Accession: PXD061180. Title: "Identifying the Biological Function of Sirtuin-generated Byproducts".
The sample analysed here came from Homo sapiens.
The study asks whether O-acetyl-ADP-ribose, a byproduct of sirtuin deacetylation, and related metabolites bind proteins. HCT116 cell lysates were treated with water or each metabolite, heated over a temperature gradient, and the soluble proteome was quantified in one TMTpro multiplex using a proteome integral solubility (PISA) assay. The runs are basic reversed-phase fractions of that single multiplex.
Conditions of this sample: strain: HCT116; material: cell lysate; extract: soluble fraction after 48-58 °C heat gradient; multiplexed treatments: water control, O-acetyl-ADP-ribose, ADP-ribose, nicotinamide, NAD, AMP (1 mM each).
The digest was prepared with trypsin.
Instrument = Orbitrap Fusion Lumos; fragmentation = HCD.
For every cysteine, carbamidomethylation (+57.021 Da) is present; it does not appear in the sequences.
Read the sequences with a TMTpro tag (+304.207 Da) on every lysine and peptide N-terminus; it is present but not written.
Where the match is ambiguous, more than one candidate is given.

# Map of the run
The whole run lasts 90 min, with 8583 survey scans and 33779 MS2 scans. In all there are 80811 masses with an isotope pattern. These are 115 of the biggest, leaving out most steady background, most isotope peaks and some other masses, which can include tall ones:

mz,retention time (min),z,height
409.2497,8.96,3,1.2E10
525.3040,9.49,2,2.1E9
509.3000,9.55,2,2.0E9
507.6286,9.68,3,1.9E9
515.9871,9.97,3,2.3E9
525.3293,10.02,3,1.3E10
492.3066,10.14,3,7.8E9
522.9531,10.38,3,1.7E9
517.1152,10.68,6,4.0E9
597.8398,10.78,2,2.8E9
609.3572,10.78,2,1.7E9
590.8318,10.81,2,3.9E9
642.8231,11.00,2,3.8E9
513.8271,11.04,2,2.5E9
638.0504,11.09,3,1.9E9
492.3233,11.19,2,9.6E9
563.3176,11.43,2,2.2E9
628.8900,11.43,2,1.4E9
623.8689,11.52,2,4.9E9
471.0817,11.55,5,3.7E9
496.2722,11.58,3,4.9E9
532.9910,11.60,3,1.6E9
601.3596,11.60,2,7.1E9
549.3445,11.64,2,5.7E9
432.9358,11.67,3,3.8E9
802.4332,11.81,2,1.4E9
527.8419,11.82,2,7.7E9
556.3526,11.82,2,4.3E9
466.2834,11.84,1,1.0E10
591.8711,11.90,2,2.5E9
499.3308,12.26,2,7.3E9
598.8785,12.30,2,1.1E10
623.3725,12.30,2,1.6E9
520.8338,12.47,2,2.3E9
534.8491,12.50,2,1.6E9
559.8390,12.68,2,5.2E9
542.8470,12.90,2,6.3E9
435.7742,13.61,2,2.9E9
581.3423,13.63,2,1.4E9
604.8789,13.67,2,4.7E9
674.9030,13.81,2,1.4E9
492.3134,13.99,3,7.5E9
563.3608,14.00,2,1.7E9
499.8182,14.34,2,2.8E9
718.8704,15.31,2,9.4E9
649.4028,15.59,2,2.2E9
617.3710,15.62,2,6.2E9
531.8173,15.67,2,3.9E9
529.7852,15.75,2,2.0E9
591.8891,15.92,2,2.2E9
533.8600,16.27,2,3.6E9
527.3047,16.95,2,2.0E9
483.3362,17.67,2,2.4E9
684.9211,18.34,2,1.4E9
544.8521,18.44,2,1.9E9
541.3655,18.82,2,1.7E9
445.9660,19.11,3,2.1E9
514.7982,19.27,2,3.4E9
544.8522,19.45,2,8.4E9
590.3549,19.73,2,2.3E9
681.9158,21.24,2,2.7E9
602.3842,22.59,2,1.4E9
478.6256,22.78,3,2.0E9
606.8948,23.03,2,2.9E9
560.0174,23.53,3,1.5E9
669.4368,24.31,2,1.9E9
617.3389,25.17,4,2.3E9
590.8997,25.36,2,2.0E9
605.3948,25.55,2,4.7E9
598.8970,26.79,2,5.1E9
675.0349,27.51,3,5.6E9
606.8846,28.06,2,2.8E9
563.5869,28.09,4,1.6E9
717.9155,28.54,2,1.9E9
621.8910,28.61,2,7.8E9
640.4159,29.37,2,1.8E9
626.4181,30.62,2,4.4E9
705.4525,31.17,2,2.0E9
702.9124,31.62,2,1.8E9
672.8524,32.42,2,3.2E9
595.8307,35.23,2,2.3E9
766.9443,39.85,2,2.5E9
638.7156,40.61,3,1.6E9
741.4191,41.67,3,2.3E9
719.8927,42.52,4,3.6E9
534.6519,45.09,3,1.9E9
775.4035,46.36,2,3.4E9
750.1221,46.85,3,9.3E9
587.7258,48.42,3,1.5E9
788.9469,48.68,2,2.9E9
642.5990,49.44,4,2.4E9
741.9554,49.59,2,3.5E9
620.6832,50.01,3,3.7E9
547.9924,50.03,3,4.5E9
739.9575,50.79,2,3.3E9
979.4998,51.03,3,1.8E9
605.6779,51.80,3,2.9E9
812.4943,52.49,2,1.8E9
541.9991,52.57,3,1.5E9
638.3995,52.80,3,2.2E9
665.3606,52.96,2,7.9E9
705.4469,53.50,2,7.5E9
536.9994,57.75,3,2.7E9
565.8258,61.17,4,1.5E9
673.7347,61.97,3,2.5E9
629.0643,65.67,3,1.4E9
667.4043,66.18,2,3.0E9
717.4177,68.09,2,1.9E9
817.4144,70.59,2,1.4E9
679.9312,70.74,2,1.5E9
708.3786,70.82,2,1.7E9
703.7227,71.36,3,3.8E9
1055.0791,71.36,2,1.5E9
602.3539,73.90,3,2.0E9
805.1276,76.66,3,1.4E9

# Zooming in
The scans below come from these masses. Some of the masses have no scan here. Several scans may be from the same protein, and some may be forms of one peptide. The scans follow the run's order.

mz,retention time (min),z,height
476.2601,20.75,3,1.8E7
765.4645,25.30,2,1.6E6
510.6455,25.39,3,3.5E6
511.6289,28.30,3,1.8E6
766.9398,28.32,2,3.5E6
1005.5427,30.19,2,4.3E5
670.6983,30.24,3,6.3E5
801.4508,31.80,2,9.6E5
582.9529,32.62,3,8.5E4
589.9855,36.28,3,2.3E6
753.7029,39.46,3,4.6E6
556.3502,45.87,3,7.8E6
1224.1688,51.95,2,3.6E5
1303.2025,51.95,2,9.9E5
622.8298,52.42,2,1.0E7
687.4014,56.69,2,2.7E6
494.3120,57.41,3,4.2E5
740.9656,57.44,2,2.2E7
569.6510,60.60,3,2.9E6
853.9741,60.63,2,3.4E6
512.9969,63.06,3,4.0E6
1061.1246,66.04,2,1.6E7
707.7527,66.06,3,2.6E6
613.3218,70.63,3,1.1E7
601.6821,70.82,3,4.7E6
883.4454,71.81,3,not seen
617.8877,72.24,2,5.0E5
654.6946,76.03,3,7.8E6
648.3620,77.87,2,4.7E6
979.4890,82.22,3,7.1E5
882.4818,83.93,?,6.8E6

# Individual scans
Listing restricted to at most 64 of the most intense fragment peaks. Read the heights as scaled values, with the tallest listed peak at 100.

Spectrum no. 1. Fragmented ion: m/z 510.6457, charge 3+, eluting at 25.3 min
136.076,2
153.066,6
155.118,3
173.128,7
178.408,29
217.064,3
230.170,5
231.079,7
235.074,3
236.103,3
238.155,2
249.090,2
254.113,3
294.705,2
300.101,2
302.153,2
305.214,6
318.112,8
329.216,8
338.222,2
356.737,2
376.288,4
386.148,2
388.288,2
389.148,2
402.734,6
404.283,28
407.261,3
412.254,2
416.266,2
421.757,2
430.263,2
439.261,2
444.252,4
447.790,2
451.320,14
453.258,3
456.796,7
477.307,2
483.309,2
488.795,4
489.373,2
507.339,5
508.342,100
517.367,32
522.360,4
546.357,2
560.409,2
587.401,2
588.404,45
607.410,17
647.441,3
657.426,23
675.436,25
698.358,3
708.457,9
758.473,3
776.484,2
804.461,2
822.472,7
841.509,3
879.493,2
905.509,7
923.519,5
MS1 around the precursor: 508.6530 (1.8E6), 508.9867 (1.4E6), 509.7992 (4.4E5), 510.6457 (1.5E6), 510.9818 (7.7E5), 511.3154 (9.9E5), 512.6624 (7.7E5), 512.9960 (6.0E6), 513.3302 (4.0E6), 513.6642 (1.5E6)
Candidates, best first:
1. VIASM[Oxidation]TVGK [0.99]
Protein: AP-1 complex subunit beta-1 (AP1B1, Q10567)
Marked peaks: y2 (508.342) | b3 (588.404) | b2 (517.367) | b1 (404.283) | b4 (675.436) | b4-H2O (657.426) | y3 (607.410) | y1 (451.320) | y4 (708.457) | b5 (822.472) | b6-H2O (905.509) | int. M[Oxidation]T-H2O (231.079) | whole tag (305.214) | b6 (923.519) | a1 (376.288) | int. SM[Oxidation]-H2O (217.064) | b5-CH4SO (758.473) | a4 (647.441) | int. SM[Oxidation] (235.074) | b5-H2O (804.461) | int. M[Oxidation]T (249.090) | a3 (560.409) | a2 (489.373)

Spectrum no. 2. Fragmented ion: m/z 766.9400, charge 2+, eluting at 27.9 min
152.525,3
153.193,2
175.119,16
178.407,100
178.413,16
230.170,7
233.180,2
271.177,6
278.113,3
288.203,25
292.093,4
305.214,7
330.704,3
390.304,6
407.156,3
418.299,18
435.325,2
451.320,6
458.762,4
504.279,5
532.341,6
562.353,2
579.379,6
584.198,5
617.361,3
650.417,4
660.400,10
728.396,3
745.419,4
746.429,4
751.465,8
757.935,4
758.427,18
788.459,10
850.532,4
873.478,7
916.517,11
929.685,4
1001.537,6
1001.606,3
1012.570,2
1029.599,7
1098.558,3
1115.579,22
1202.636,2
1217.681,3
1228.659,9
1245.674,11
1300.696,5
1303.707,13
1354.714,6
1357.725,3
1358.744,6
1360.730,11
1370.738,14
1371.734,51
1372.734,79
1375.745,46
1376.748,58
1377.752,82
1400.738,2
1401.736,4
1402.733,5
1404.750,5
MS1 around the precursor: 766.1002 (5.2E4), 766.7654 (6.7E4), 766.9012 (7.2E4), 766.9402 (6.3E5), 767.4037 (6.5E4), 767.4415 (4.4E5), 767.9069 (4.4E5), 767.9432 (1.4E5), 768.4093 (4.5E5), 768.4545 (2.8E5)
Candidates, best first:
1. LNQQQLSELR [0.99]
Protein: Protein Hook homolog 2 (HOOK2, Q96ED9)
Marked peaks: y2 (288.203) | y9 (1115.579) | b1 (418.299) | prec-NH3²⁺ (758.427) | y1 (175.119) | b5 (916.517) | b8 (1245.674) | b4 (788.459) | b3 (660.400) | b8-NH3 (1228.659) | whole tag (305.214) | y7 (873.478) | b6 (1029.599) | y8 (1001.537) | b2 (532.341) | a1 (390.304) | y2-NH3 (271.177) | y4 (504.279) | prec-H2O²⁺ (757.935) | y6 (745.419) | y5 (617.361) | a8 (1217.681) | a6 (1001.606) | y9-NH3 (1098.558) | y6-NH3 (728.396) | b6-NH3 (1012.570)

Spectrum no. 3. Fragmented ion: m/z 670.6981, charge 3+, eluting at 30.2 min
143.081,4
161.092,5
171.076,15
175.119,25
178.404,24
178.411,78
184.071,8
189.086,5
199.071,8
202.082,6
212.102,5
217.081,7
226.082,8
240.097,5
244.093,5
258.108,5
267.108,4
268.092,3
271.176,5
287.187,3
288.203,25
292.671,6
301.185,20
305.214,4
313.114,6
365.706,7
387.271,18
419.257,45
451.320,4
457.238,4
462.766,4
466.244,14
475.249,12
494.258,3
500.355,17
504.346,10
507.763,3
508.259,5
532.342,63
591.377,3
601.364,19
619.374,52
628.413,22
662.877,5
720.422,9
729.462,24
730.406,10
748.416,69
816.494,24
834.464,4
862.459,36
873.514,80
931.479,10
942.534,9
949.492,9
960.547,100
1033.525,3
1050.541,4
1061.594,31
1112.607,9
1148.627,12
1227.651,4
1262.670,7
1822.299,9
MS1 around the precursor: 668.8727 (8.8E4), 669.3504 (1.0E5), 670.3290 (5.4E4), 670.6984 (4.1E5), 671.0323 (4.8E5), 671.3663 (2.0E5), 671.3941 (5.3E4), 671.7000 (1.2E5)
Candidates, best first:
1. NLSENSTSGSTQLVLR [0.99]
Protein: F-box-like/WD repeat-containing protein TBL1XR1 (TBL1XR1, Q9BZK7)
Marked peaks: y9 (960.547) | y8 (873.514) | b4 (748.416) | b2 (532.342) | b3 (619.374) | b1 (419.257) | b5 (862.459) | y10 (1061.594) | y1 (175.119) | y2 (288.203) | y7 (816.494) | y6 (729.462) | y5 (628.413) | b3-H2O (601.364) | y3 (387.271) | y4 (500.355) | int. ST-H2O (171.076) | y11 (1148.627) | a2 (504.346) | b4-H2O (730.406) | b6-H2O (931.479) | b6 (949.492) | a4 (720.422) | y9-H2O (942.534) | int. EN-H2O (226.082) | int. SE-H2O (199.071) | int. NS-H2O (184.071) | int. SE (217.081) | y12 (1262.670) | int. NS (202.082) | int. EN (244.093) | int. ST-CO (161.092) | int. ST (189.086) | y2-NH3 (271.176) | a5 (834.464) | b7 (1050.541) | whole tag (305.214) | a3 (591.377)

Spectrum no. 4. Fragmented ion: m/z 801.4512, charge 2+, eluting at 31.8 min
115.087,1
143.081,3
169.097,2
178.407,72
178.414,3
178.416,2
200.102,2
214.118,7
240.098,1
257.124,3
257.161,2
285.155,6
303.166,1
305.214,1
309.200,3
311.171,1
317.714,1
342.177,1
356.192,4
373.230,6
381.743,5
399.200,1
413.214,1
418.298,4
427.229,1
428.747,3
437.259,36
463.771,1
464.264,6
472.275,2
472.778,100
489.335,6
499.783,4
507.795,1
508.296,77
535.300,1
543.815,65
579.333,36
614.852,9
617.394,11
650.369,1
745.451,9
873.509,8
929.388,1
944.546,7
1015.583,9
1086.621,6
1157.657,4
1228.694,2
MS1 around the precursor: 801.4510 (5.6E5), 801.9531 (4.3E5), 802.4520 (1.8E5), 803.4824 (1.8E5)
Candidates, best first:
1. LAQQQAAAAAAAAAA [0.90]
Protein: F-box-like/WD repeat-containing protein TBL1XR1 (TBL1XR1, Q9BZK7)
Marked peaks: b3 (617.394) | b7 (1015.583) | b4 (745.451) | b5 (873.509) | y3-H2O (214.118) | b6 (944.546) | b2 (489.335) | b8 (1086.621) | y4-H2O (285.155) | b1 (418.298) | b9 (1157.657) | y2-H2O (143.081) | b10 (1228.694) | whole tag (305.214) | y4 (303.166)

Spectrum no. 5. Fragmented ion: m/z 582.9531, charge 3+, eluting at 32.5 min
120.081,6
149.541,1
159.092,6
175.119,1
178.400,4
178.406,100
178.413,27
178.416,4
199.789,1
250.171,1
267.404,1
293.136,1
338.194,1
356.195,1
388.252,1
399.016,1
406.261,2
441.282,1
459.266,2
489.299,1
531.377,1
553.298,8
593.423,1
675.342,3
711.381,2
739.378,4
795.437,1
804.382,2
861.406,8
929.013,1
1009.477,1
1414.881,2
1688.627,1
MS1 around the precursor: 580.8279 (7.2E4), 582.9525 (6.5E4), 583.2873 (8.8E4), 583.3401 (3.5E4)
Candidates, best first: not identified

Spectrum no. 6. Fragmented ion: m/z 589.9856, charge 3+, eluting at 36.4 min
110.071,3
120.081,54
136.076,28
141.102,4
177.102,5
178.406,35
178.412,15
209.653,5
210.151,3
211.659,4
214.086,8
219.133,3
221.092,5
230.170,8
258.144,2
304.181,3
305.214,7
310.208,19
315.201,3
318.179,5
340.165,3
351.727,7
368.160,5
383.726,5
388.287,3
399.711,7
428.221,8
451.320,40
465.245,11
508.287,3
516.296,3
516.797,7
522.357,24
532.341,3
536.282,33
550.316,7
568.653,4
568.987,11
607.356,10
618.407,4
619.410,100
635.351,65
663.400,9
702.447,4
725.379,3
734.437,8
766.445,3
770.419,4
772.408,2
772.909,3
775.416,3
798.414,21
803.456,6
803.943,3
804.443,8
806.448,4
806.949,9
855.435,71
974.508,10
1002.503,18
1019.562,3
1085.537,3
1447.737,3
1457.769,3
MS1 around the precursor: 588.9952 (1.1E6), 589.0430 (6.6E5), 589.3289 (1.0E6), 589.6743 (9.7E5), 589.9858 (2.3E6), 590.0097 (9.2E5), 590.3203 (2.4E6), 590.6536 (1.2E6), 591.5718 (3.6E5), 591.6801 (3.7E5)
Candidates, best first:
1. CAVYGFM[Oxidation]PAK [0.99]
Protein: Eukaryotic translation initiation factor 2A (EIF2A, Q9BY44)
Marked peaks: y3 (619.410) | b5 (855.435) | b3 (635.351) | immonium F (120.081) | y1 (451.320) | b2 (536.282) | immonium Y (136.076) | y2 (522.357) | b4 (798.414) | y3²⁺ (310.208) | b6 (1002.503) | b1 (465.245) | a3 (607.356) | a6 (974.508) | y4-CH4SO²⁺ (351.727) | whole tag (305.214) | int. YG (221.092) | int. YGF (368.160) | y4²⁺ (383.726) | prec-CH4SO³⁺ (568.653) | a4 (770.419) | y4-CH4SO (702.447) | a2 (508.287) | y4 (766.445) | b7-CH4SO (1085.537)

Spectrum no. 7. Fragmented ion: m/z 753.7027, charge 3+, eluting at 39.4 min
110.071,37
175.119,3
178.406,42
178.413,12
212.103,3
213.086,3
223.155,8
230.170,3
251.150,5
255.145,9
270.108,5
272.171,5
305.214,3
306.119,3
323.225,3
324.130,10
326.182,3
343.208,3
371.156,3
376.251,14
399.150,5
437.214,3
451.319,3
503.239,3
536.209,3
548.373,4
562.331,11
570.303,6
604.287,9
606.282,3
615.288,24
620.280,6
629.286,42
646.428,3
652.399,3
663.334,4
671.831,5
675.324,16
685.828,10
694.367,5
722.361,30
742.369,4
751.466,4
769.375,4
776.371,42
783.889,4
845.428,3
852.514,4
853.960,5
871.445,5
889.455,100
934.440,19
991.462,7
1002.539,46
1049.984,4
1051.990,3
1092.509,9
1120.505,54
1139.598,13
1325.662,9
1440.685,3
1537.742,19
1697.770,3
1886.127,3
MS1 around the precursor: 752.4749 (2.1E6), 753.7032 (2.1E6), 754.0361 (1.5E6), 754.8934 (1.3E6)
Candidates, best first:
1. AWCPDGEHILTATCAPR [0.99]
Protein: Eukaryotic translation initiation factor 2A (EIF2A, Q9BY44)
Marked peaks: y8 (889.455) | b7 (1120.505) | y9 (1002.539) | b8²⁺ (629.286) | y7 (776.371) | immonium H (110.071) | b3 (722.361) | b5 (934.440) | y14 (1537.742) | y6 (675.324) | b1 (376.251) | y10 (1139.598) | b2 (562.331) | b9²⁺ (685.828) | int. GEH (324.130) | a7 (1092.509) | y12 (1325.662) | y2-NH3 (255.145) | y5 (604.287) | int. HI-CO (223.155) | b6 (991.462) | y10²⁺ (570.303) | b8-H2O²⁺ (620.280) | a3 (694.367) | int. PDG (270.108) | int. PDGE (399.150) | y8-H2O (871.445) | int. HI (251.150) | y2 (272.171) | b11-H2O²⁺ (783.889) | y14²⁺ (769.375) | y12²⁺ (663.334) | b10²⁺ (742.369) | y4 (503.239) | int. PD (213.086) | whole tag (305.214) | int. PDGEH (536.209) | int. GEHI (437.214) | y1 (175.119) | int. GEH-H2O (306.119) | y13 (1440.685) | y3-NH3 (326.182) | y3 (343.208) | y15 (1697.770)

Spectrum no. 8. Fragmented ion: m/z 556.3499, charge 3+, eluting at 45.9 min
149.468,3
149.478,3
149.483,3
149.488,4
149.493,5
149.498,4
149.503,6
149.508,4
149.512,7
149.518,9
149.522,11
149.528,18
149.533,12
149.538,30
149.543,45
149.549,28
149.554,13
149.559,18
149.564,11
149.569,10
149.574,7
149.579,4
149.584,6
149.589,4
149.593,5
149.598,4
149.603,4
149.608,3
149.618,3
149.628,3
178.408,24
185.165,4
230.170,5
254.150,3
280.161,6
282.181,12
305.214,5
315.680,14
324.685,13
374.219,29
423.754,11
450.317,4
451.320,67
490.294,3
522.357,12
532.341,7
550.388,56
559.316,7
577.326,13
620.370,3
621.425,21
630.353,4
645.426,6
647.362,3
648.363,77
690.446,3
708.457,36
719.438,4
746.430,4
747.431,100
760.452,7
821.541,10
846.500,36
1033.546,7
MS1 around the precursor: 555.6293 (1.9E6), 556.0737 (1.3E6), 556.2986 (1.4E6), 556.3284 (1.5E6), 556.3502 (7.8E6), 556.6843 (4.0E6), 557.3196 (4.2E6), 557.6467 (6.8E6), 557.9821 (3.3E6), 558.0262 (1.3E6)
Candidates, best first:
1. ANSAVVLSAVK [0.99]
Protein: AP-1 complex subunit beta-1 (AP1B1, Q10567) (or a close relative)
Marked peaks: b5 (747.431) | b4 (648.363) | y1 (451.320) | y2 (550.388) | b6 (846.500) | y4 (708.457) | y3 (621.425) | b3 (577.326) | y5 (821.541) | b3-H2O (559.316) | whole tag (305.214) | a5 (719.438) | b4-H2O (630.353) | y4-H2O (690.446) | b2 (490.294) | a4 (620.370)

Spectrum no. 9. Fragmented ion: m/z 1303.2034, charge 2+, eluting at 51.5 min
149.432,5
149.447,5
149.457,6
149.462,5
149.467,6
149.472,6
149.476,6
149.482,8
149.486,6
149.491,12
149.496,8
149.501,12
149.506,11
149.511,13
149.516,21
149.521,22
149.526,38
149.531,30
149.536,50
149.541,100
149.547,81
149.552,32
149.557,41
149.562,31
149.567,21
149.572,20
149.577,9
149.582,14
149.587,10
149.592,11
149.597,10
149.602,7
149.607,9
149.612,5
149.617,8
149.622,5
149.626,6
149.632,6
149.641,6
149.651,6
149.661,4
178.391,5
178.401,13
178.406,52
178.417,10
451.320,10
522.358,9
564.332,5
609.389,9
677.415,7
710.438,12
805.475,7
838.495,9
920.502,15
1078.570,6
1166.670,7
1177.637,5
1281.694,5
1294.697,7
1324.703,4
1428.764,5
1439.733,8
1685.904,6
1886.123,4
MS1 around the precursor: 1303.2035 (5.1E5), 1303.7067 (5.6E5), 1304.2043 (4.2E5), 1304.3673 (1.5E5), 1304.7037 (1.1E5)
Candidates, best first:
1. TGTLQDGTVFDTNIQTSAK [0.90]
Protein: Peptidyl-prolyl cis-trans isomerase FKBP3 (FKBP3, Q00688)
Marked peaks: b6 (920.502) | y4 (710.438) | y1 (451.320) | y3 (609.389) | y5 (838.495) | y2 (522.358) | b11 (1439.733) | b5 (805.475) | y8 (1166.670) | prec-NH3²⁺ (1294.697) | b4 (677.415) | b8 (1078.570) | y13 (1685.904) | y10 (1428.764) | b9 (1177.637) | b3 (564.332) | y9 (1281.694) | b10 (1324.703)

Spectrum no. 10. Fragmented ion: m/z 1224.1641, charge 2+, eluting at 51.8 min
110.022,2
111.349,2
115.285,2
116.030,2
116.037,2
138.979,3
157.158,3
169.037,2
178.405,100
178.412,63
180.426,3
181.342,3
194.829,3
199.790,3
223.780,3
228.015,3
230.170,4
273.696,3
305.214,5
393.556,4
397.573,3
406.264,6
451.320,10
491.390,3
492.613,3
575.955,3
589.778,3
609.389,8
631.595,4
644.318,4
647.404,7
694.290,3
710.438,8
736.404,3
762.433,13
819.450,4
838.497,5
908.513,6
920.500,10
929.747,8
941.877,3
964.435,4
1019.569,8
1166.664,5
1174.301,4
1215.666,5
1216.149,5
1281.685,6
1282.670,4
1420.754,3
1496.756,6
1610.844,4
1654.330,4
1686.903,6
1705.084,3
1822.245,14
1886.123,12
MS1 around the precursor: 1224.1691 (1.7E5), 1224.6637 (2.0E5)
Against scan 9, this peptide measures about 158.08 Da lighter. The two peak together, so the shorter may have broken off the longer in the ion source. Recurring here: that scan's y1, y3, y4, y5 and y8. Shifted by that mass: scan 9's b3 to 406.264 (b1 here), b5 to 647.404 (b3 here), b6 to 762.433 (b4 here), b8 to 920.500 (b6 here), b9 to 1019.569 (b7 here).
Candidates, best first:
1. TLQDGTVFDTNIQTSAK [0.99]
Protein: Peptidyl-prolyl cis-trans isomerase FKBP3 (FKBP3, Q00688)
Marked peaks: b4 (762.433) | y1 (451.320) | b6 (920.500) | b7 (1019.569) | y3 (609.389) | y4 (710.438) | b3 (647.404) | b1 (406.264) | b11 (1496.756) | y5 (838.497) | y8 (1166.664) | whole tag (305.214) | prec-NH3²⁺ (1215.666) | b5 (819.450)

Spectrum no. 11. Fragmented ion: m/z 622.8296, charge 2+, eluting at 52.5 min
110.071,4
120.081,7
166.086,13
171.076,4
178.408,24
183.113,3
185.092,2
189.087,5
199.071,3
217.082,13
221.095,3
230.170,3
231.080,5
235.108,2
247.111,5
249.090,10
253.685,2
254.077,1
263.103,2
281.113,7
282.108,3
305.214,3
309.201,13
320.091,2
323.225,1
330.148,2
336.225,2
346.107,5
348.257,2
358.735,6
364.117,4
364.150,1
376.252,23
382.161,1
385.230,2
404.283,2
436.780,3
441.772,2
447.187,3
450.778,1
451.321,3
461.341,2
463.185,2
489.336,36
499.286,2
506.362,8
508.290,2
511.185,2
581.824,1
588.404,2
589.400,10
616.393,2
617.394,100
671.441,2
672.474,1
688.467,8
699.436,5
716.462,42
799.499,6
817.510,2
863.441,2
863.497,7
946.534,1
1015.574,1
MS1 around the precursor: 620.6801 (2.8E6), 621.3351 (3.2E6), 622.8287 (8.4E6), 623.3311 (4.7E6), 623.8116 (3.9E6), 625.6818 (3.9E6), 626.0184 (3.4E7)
Candidates, best first:
1. ALQVM[Oxidation]TDF [0.99]
Protein: AP-1 complex subunit beta-1 (AP1B1, Q10567)
Marked peaks: b3 (617.394) | b4 (716.462) | b2 (489.336) | b1 (376.252) | y1 (166.086) | int. TD (217.082) | int. M[Oxidation]T (249.090) | a3 (589.400) | a4 (688.467) | y2 (281.113) | b5 (863.497) | immonium F (120.081) | b5-CH4SO (799.499) | int. VM[Oxidation] (247.111) | int. M[Oxidation]T-H2O (231.080) | b4-NH3 (699.436) | int. TD-CO (189.087) | int. M[Oxidation]TD-H2O (346.107) | int. M[Oxidation]TD (364.117) | whole tag (305.214) | int. TD-H2O (199.071) | int. M[Oxidation]T-CO (221.095) | y4-H2O (511.185) | a1 (348.257) | a2 (461.341) | int. VM[Oxidation]TD (463.185) | y2-H2O (263.103) | b6-H2O (946.534) | b7-CH4SO (1015.574) | y3 (382.161) | y3-H2O (364.150)

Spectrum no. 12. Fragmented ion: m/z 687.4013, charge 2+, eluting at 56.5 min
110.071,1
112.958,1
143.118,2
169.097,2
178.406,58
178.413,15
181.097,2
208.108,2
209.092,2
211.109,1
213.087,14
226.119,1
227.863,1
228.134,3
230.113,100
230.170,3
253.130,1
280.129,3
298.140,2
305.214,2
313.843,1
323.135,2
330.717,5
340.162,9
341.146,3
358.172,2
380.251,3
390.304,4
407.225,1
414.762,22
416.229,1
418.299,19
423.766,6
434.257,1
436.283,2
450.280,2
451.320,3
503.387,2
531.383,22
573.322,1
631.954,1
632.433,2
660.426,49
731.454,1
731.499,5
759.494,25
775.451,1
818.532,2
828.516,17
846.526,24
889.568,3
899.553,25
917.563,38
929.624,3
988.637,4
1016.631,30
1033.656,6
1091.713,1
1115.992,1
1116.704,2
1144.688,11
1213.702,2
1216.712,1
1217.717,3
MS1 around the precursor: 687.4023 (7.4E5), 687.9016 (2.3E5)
Candidates, best first:
1. LIEVSAVQPN [0.99]
Protein: Folliculin-interacting protein 1 (FNIP1, Q8TF40)
Marked peaks: y2 (230.113) | b3 (660.426) | b6 (917.563) | b7 (1016.631) | b4 (759.494) | b6-H2O (899.553) | b5 (846.526) | b2 (531.383) | b1 (418.299) | b5-H2O (828.516) | y2-NH3 (213.087) | b8 (1144.688) | y3-H2O (340.162) | a4 (731.499) | a7 (988.637) | a1 (390.304) | a6 (889.568) | int. VQ (228.134) | y3-NH3 (341.146) | a3 (632.433) | a2 (503.387) | whole tag (305.214) | a5 (818.532) | y3 (358.172) | int. QP (226.119)

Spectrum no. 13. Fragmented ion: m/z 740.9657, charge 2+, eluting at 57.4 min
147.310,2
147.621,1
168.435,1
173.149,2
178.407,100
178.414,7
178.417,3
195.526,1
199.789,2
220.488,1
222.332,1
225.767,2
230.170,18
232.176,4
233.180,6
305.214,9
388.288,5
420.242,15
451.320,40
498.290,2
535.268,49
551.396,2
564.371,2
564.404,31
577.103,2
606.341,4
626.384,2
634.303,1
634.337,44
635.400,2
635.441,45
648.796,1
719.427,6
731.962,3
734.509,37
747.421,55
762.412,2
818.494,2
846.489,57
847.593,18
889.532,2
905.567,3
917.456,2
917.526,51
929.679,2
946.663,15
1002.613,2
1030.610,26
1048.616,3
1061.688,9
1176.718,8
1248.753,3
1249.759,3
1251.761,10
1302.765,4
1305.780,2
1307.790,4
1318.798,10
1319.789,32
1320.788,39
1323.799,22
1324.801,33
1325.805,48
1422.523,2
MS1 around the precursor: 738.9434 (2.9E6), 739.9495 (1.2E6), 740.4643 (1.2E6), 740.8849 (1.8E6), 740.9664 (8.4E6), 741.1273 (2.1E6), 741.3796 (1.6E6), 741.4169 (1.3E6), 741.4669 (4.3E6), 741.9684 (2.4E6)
Candidates, best first:
1. DDVIVALK [0.99]
Protein: tRNA wybutosine-synthesizing protein 3 homolog (TYW3, Q6IPR3)
Marked peaks: b5 (846.489) | b4 (747.421) | b6 (917.526) | b2 (535.268) | y3 (635.441) | b3 (634.337) | y1 (451.320) | y4 (734.509) | y2 (564.404) | b7 (1030.610) | y5 (847.593) | y6 (946.663) | b1 (420.242) | whole tag (305.214) | y7 (1061.688) | a4 (719.427) | a3 (606.341) | prec-H2O²⁺ (731.962) | a5 (818.494) | a7 (1002.613) | a6 (889.532)

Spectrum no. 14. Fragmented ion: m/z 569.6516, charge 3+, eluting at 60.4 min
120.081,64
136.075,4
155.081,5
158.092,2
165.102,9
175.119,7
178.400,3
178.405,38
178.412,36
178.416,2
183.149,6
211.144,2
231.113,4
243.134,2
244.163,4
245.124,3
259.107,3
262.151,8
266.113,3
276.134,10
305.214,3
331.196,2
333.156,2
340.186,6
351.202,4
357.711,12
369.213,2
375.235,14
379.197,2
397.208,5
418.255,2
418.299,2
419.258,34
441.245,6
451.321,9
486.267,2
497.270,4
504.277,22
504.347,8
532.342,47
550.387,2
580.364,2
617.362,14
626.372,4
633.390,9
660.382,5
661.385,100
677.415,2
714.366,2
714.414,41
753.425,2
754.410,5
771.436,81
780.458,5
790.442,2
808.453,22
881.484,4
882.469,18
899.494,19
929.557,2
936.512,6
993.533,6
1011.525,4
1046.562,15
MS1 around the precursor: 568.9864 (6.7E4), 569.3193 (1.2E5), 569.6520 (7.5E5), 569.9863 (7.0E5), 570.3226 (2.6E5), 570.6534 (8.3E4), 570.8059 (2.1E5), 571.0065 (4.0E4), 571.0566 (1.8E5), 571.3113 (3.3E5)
Candidates, best first:
1. NLEFQGPLEISR [0.99]
Protein: Vacuolar protein sorting-associated protein 37C (VPS37C, A5D8V6)
Marked peaks: b3 (661.385) | y7 (771.436) | immonium F (120.081) | b2 (532.342) | y6 (714.414) | b1 (419.258) | b4 (808.453) | y4 (504.277) | y8 (899.494) | y8-NH3 (882.469) | y9 (1046.562) | y3 (375.235) | y5 (617.362) | y6²⁺ (357.711) | int. FQ (276.134) | a3 (633.390) | a2 (504.347) | y2 (262.151) | y1 (175.119) | y8-H2O²⁺ (441.245) | int. PLE (340.186) | b5 (936.512) | int. PL-CO (183.149) | b6 (993.533) | int. GP (155.081) | y7-NH3 (754.410) | a4 (780.458) | int. GPLE (397.208) | y8-H2O (881.484) | whole tag (305.214) | y2-NH3 (245.124) | y4-H2O (486.267) | int. LE (243.134) | y7-H2O (753.425) | int. PL (211.144) | b4-H2O (790.442) | y1-NH3 (158.092) | int. FQG (333.156)

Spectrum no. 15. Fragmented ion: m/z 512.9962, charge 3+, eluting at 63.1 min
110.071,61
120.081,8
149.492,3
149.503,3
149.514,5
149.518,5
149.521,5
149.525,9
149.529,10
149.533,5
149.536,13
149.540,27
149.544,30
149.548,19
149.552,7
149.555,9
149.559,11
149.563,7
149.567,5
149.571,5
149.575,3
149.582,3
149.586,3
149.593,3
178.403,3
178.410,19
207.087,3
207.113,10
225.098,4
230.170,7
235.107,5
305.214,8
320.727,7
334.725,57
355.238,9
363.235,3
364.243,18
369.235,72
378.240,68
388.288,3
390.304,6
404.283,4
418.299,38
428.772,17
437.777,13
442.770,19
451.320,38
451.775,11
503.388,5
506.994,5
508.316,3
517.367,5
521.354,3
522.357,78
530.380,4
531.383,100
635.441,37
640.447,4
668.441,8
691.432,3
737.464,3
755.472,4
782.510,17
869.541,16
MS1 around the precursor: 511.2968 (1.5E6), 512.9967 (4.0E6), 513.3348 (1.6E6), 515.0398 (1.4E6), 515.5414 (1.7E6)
Candidates, best first:
1. LLHSFLAK [0.99]
Protein: Acyl-coenzyme A thioesterase 9, mitochondrial (ACOT9, Q9Y305)
Marked peaks: b2 (531.383) | y2 (522.357) | b4-H2O²⁺ (369.235) | b4²⁺ (378.240) | immonium H (110.071) | b3²⁺ (334.725) | y1 (451.320) | b1 (418.299) | y3 (635.441) | b5-H2O²⁺ (442.770) | y4 (782.510) | y5 (869.541) | b5²⁺ (451.775) | int. SF-CO (207.113) | b3 (668.441) | immonium F (120.081) | whole tag (305.214) | a1 (390.304) | a2 (503.388) | prec-H2O³⁺ (506.994) | int. SF (235.107) | int. HS (225.098) | a3 (640.447) | b4 (755.472) | b6²⁺ (508.316) | b4-H2O (737.464) | int. HS-H2O (207.087)

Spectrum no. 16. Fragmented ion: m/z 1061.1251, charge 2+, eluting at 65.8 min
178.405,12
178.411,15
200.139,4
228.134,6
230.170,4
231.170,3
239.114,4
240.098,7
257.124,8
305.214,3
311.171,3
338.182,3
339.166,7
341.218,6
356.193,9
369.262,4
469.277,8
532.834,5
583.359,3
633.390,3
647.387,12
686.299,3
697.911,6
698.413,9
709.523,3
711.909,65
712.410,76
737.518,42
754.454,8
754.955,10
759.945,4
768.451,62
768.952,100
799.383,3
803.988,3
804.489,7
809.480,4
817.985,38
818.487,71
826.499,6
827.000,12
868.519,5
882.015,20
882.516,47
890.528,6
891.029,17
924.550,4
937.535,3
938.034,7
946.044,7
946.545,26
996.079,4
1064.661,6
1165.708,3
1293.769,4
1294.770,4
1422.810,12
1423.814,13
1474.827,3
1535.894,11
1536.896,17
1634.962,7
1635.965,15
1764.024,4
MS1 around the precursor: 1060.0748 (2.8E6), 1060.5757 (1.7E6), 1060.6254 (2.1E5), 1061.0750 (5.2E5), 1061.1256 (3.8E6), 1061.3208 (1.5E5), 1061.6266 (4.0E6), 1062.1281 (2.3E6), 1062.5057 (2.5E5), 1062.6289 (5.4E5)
Candidates, best first:
1. KPTETQELVQQVL [0.99]
Protein: AP-1 complex subunit beta-1 (AP1B1, Q10567)
Marked peaks: b8²⁺ 13C (768.952) | b7²⁺ 13C (712.410) | b9²⁺ 13C (818.487) | b7²⁺ (711.909) | b8²⁺ (768.451) | b1 (737.518) | b9²⁺ (817.985) | b10²⁺ (882.015) | b8 13C (1536.896) | b7 13C (1423.814) | b7 (1422.810) | b6²⁺ (647.387) | b8 (1535.894) | int. VQQ (356.193) | y4-H2O (469.277) | b11²⁺ (946.044) | b9 (1634.962) | b11-NH3²⁺ 13C (938.034) | y3-H2O (341.218) | b4 (1064.661) | b6 13C (1294.770) | b6 (1293.769) | whole tag (305.214) | b11-NH3²⁺ (937.535) | a1 (709.523) | y2 (231.170) | b5 (1165.708) | int. PTETQE (686.299)

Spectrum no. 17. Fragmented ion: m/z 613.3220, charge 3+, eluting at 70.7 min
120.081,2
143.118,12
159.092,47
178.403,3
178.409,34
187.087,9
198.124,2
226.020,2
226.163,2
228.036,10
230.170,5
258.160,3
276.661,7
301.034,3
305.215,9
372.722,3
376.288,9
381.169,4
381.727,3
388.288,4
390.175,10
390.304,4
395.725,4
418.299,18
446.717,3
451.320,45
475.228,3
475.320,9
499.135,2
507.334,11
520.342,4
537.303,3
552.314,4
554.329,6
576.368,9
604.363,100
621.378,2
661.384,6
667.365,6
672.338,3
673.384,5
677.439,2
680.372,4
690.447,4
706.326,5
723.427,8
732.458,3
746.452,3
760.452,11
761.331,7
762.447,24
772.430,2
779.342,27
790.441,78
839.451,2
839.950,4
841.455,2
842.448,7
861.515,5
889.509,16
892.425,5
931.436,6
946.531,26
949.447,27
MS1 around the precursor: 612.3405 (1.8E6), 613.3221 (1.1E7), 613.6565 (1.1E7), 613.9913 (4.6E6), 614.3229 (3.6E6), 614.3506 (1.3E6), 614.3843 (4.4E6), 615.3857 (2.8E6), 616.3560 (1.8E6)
Candidates, best first:
1. GLEWVSGVSWNGSR [0.50]
2. GLEWVGSVSWNGSR [0.10]
3. anything else [0.40]
Protein: Probable non-functional immunoglobulin heavy variable 3-16 (IGHV3-16, A0A0C4DH30) (or a close relative), if the peptide is right
Marked peaks for the leading candidate: b3 (604.363) | b4 (790.441) | immonium W (159.092) | y9 (949.447) | a4 (762.447) | b5 (889.509) | a3 (576.368) | b2 (475.320) | whole tag (305.215) | y9-H2O (931.436) | y6 (706.326) | a5 (861.515) | y9²⁺ (475.228) | b4-H2O (772.430)

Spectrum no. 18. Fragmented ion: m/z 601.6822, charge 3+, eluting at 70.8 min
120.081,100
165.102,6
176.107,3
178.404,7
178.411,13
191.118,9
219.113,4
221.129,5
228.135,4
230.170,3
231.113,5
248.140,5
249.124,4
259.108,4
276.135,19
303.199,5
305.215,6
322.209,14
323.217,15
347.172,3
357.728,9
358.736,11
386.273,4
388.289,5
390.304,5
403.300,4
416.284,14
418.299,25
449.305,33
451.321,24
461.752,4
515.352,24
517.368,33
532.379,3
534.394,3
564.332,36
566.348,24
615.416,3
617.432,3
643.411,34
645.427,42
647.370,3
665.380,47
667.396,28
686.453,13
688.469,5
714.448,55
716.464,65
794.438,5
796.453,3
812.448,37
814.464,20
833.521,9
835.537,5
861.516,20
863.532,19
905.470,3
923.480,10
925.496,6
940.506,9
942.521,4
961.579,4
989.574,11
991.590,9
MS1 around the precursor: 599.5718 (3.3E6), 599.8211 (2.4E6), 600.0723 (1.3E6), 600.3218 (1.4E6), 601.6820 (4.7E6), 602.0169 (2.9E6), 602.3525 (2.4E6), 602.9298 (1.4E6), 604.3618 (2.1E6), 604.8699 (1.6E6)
Candidates, best first:
1. LVQAFQYT[Dehydrated]DK [0.30]
2. anything else [0.70]
Protein: Peroxiredoxin-4 (PRDX4, Q13162), if the peptide is right
Marked peaks: immonium F (120.081) | b4 (716.464) | b3 (645.427) | y4 (812.448) | b2 (517.368) | b1 (418.299) | y1 (451.321) | y2 (566.348) | b5 (863.532) | int. FQ (276.135) | y5-NH3 (923.480) | int. AF-CO (191.118) | y5 (940.506) | b6 (991.590) | whole tag (305.215) | y4-H2O (794.438) | a5 (835.537) | a4 (688.469) | a1 (390.304) | int. FQ-CO (248.140) | int. AF (219.113) | y5-H2O²⁺ (461.752) | int. VQ (228.135) | int. QAF (347.172) | a3 (617.432)

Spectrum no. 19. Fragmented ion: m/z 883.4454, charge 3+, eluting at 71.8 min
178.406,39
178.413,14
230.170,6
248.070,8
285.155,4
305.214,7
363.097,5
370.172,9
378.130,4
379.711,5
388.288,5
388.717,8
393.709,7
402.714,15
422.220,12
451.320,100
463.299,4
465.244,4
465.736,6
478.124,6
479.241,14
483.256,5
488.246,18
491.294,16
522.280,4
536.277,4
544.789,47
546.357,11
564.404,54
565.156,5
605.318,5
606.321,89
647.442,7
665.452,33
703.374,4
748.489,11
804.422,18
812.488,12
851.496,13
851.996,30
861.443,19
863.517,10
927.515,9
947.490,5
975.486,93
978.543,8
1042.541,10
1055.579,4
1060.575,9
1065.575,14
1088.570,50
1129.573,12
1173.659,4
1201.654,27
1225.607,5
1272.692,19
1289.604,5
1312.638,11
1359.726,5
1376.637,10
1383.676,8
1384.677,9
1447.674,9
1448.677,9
Candidates, best first:
1. WDPTGNLLASCSDDM[Oxidation]TLK [0.99]
Protein: F-box-like/WD repeat-containing protein TBL1XR1 (TBL1XR1, Q9BZK7)
Marked peaks: y1 (451.320) | b6 (975.486) | b2 (606.321) | y2 (564.404) | b7 (1088.570) | y3 (665.452) | b8 (1201.654) | b5 (861.443) | b9 (1272.692) | b4 (804.422) | b1 (491.294) | y7-CH4SO (1065.575) | y7 (1129.573) | y4 (812.488) | y9-CH4SO (1312.638) | y4-CH4SO (748.489) | y6 (1042.541) | y9 (1376.637) | y5-CH4SO (863.517) | y10 13C (1448.677) | y10-CH4SO 13C (1384.677) | a7 (1060.575) | y10 (1447.674) | y5 (927.515) | int. PTGN (370.172) | y6-CH4SO (978.543) | y10-CH4SO (1383.676) | int. SC (248.070) | whole tag (305.214) | y3-H2O (647.442) | int. CSDD (478.124) | a6 (947.490) | int. PTGNL (483.256) | y8 (1289.604) | int. CSD (363.097) | y8-CH4SO (1225.607) | b10 (1359.726) | b3 (703.374) | a8 (1173.659) | int. GNL (285.155) | a1 (463.299)

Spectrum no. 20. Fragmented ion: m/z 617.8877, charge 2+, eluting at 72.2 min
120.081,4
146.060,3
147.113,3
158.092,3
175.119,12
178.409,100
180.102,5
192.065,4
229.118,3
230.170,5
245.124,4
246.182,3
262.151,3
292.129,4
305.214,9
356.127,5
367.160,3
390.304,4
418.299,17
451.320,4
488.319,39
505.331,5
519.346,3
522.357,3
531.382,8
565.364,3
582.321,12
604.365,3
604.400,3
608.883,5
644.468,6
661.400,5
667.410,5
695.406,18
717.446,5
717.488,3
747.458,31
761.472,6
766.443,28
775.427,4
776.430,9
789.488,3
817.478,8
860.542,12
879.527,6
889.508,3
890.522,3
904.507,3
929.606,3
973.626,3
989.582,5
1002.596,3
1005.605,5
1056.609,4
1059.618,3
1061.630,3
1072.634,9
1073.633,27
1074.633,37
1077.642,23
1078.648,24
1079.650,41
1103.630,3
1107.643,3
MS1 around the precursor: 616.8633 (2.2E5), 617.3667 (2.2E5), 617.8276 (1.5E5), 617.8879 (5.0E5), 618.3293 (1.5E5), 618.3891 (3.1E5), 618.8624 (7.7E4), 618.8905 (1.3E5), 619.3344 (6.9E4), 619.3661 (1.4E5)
Candidates, best first:
1. ITLDLLSR [0.98]
Protein: AF4/FMR2 family member 1 (AFF1, P51825)
Marked peaks: y4 (488.319) | b4 (747.458) | b1 (418.299) | y1 (175.119) | b5 (860.542) | whole tag (305.214) | y7 (817.478) | prec-H2O²⁺ (608.883) | a1 (390.304) | y2-NH3 (245.124) | b6 (973.626) | b2 (519.346) | y2 (262.151) | y1-NH3 (158.092)

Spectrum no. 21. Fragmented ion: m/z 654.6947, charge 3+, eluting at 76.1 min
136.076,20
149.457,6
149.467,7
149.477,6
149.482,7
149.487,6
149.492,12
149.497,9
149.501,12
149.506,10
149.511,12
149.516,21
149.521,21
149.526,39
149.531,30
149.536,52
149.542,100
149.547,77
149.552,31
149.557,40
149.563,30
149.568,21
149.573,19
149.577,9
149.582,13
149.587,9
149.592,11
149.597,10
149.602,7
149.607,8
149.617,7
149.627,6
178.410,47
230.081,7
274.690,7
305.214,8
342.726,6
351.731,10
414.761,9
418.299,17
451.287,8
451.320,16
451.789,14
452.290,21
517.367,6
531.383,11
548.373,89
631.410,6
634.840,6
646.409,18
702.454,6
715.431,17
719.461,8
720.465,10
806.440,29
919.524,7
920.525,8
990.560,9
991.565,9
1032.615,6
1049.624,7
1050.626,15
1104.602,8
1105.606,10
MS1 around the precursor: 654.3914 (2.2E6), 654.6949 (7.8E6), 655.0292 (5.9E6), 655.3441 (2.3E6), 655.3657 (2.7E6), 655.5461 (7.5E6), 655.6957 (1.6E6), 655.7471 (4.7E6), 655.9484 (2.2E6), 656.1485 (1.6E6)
Candidates, best first:
1. ILDCLANYM[Oxidation]PK [0.99]
Protein: AP-1 complex subunit beta-1 (AP1B1, Q10567)
Marked peaks: y2 (548.373) | b4 (806.440) | immonium Y (136.076) | b3 (646.409) | b1 (418.299) | y1 (451.320) | b2 (531.383) | b7 13C (1105.606) | b6 13C (991.565) | b6 (990.560) | b5 13C (920.525) | whole tag (305.214) | b7 (1104.602) | b5 (919.524) | y2²⁺ (274.690) | y3-CH4SO (631.410)

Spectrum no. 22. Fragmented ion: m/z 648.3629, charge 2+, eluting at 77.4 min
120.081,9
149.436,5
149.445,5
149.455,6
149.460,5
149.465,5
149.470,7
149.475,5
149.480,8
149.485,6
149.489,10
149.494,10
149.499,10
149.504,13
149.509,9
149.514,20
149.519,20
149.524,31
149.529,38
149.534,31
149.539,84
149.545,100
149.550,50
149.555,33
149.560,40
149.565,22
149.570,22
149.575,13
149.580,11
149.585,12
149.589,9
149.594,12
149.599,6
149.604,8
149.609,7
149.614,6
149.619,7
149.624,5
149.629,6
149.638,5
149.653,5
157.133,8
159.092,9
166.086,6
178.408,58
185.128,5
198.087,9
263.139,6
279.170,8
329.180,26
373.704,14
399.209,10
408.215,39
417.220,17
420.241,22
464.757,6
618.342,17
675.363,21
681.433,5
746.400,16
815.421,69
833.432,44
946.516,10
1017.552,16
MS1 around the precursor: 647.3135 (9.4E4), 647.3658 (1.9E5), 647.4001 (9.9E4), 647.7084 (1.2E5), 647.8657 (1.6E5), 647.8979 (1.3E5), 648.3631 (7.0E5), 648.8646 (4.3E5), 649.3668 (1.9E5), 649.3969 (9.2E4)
Candidates, best first:
1. DPTGASIALF [0.99]
Protein: Tyrosine-protein phosphatase non-receptor type 9 (PTPN9, P43378)
Marked peaks: b6-H2O (815.421) | b6 (833.432) | int. GASI (329.180) | b1 (420.241) | b4 (675.363) | b3 (618.342) | b5 (746.400) | b8 (1017.552) | b7 (946.516) | immonium F (120.081) | y2 (279.170) | y1 (166.086)

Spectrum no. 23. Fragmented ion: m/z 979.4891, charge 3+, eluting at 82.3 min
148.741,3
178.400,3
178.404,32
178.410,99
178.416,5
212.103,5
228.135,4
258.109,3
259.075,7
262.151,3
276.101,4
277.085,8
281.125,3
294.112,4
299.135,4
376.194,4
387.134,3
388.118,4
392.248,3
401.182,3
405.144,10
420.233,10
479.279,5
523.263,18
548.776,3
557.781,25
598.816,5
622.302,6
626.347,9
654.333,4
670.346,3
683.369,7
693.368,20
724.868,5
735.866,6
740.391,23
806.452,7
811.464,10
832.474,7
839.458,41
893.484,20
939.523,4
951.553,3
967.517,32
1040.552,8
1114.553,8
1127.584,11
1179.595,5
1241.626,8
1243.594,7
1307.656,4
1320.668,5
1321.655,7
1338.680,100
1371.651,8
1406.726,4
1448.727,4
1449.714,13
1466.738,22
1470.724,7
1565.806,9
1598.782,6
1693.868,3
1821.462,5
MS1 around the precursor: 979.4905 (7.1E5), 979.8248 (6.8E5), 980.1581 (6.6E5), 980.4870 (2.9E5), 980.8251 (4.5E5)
Candidates, best first:
1. SSFGGVQM[Oxidation]EQVQPNSFSLGIFNSR [0.99]
Protein: Immunoglobulin superfamily member 3 (IGSF3, O75054)
Marked peaks: y12 (1338.680) | b6 (839.458) | b7 (967.517) | b5 (740.391) | y13 (1466.738) | y8 (893.484) | y6 (693.368) | y4 (523.263) | y13-NH3 (1449.714) | y10 (1127.584) | int. QM[Oxidation]E (405.144) | a6 (811.464) | b3 (626.347) | y14 (1565.806) | int. M[Oxidation]E (277.085) | y9 (1040.552) | b8 (1114.553) | y11 (1241.626) | b10 (1371.651) | b9 (1243.594) | y12-NH3 (1321.655) | b11 (1470.724) | int. M[Oxidation]E-H2O (259.075) | y7 (806.452) | b4 (683.369) | b12 (1598.782) | int. PN (212.103) | y12-H2O (1320.668) | y13-H2O²⁺ (724.868) | b9-CH4SO (1179.595) | b2 (479.279) | y13-H2O (1448.727) | b11-CH4SO (1406.726) | a7 (939.523) | int. VQ (228.135) | y3 (376.194) | int. PNS (299.135) | b10-CH4SO (1307.656) | int. QM[Oxidation] (276.101) | b1 (392.248) | int. EQ (258.109) | int. PNS-H2O (281.125) | y15 (1693.868) | y2 (262.151) | int. QM[Oxidation]E-H2O (387.134)

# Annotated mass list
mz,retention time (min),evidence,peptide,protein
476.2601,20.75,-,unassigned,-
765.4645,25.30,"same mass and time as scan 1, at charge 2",VIASM[Oxidation]TVGK,AP1B1
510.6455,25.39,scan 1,VIASM[Oxidation]TVGK,AP1B1
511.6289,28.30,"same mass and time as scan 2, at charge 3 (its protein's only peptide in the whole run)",LNQQQLSELR,HOOK2 (rests on one peptide)
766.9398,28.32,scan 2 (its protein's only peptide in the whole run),LNQQQLSELR,HOOK2 (rests on one peptide)
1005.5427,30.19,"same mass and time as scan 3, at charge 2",NLSENSTSGSTQLVLR,TBL1XR1
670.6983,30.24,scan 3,NLSENSTSGSTQLVLR,TBL1XR1
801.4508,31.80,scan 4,LAQQQAAAAAAAAAA,TBL1XR1
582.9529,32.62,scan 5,unassigned,-
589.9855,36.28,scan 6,CAVYGFM[Oxidation]PAK,EIF2A
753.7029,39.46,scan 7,AWCPDGEHILTATCAPR,EIF2A
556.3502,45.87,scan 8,ANSAVVLSAVK,AP1B1 (or a close relative)
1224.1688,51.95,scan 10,TLQDGTVFDTNIQTSAK,FKBP3
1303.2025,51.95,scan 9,TGTLQDGTVFDTNIQTSAK,FKBP3
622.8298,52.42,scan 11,ALQVM[Oxidation]TDF,AP1B1
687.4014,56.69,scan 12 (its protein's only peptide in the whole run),LIEVSAVQPN,FNIP1 (rests on one peptide)
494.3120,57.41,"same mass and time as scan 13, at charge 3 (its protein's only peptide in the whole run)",DDVIVALK,TYW3 (rests on one peptide)
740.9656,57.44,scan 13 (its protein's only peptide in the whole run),DDVIVALK,TYW3 (rests on one peptide)
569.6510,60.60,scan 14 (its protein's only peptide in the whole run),NLEFQGPLEISR,VPS37C (rests on one peptide)
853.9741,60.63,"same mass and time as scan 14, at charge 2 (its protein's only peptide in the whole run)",NLEFQGPLEISR,VPS37C (rests on one peptide)
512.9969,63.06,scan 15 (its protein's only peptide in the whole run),LLHSFLAK,ACOT9 (rests on one peptide)
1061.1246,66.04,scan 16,KPTETQELVQQVL,AP1B1
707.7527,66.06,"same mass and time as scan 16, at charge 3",KPTETQELVQQVL,AP1B1
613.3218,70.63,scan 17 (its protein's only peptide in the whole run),GLEWVSGVSWNGSR (only a guess),"IGHV3-16 (or a close relative), if the peptide is right (rests on one peptide)"
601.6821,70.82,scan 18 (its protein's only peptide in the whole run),LVQAFQYT[Dehydrated]DK (only a guess),"PRDX4, if the peptide is right (rests on one peptide)"
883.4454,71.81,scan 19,WDPTGNLLASCSDDM[Oxidation]TLK,TBL1XR1
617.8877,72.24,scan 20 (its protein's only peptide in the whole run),ITLDLLSR,AFF1 (rests on one peptide)
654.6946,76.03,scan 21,ILDCLANYM[Oxidation]PK,AP1B1
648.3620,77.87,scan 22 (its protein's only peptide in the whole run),DPTGASIALF,PTPN9 (rests on one peptide)
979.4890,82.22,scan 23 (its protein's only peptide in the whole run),SSFGGVQM[Oxidation]EQVQPNSFSLGIFNSR,IGSF3 (rests on one peptide)
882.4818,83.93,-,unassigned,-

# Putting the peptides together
- Scans 1, 8, 11, 16 and 21: 5 peptides of AP-1 complex subunit beta-1 (AP1B1, Q10567). These scans cover residues 37-45, 222-232, 251-261, 495-507 and 755-762 of its 949 residues. 1 of the peptides could also come from a close relative.
- Scans 3, 4 and 19: 3 peptides of F-box-like/WD repeat-containing protein TBL1XR1 (TBL1XR1, Q9BZK7). These scans cover residues 103-117, 197-212 and 357-374 of its 514 residues.
- Scans 6 and 7: 2 peptides of Eukaryotic translation initiation factor 2A (EIF2A, Q9BY44). These scans cover residues 289-298 and 364-380 of its 585 residues.
- Scans 9 and 10: 2 peptides of Peptidyl-prolyl cis-trans isomerase FKBP3 (FKBP3, Q00688). These scans cover residues 136-154 of its 224 residues.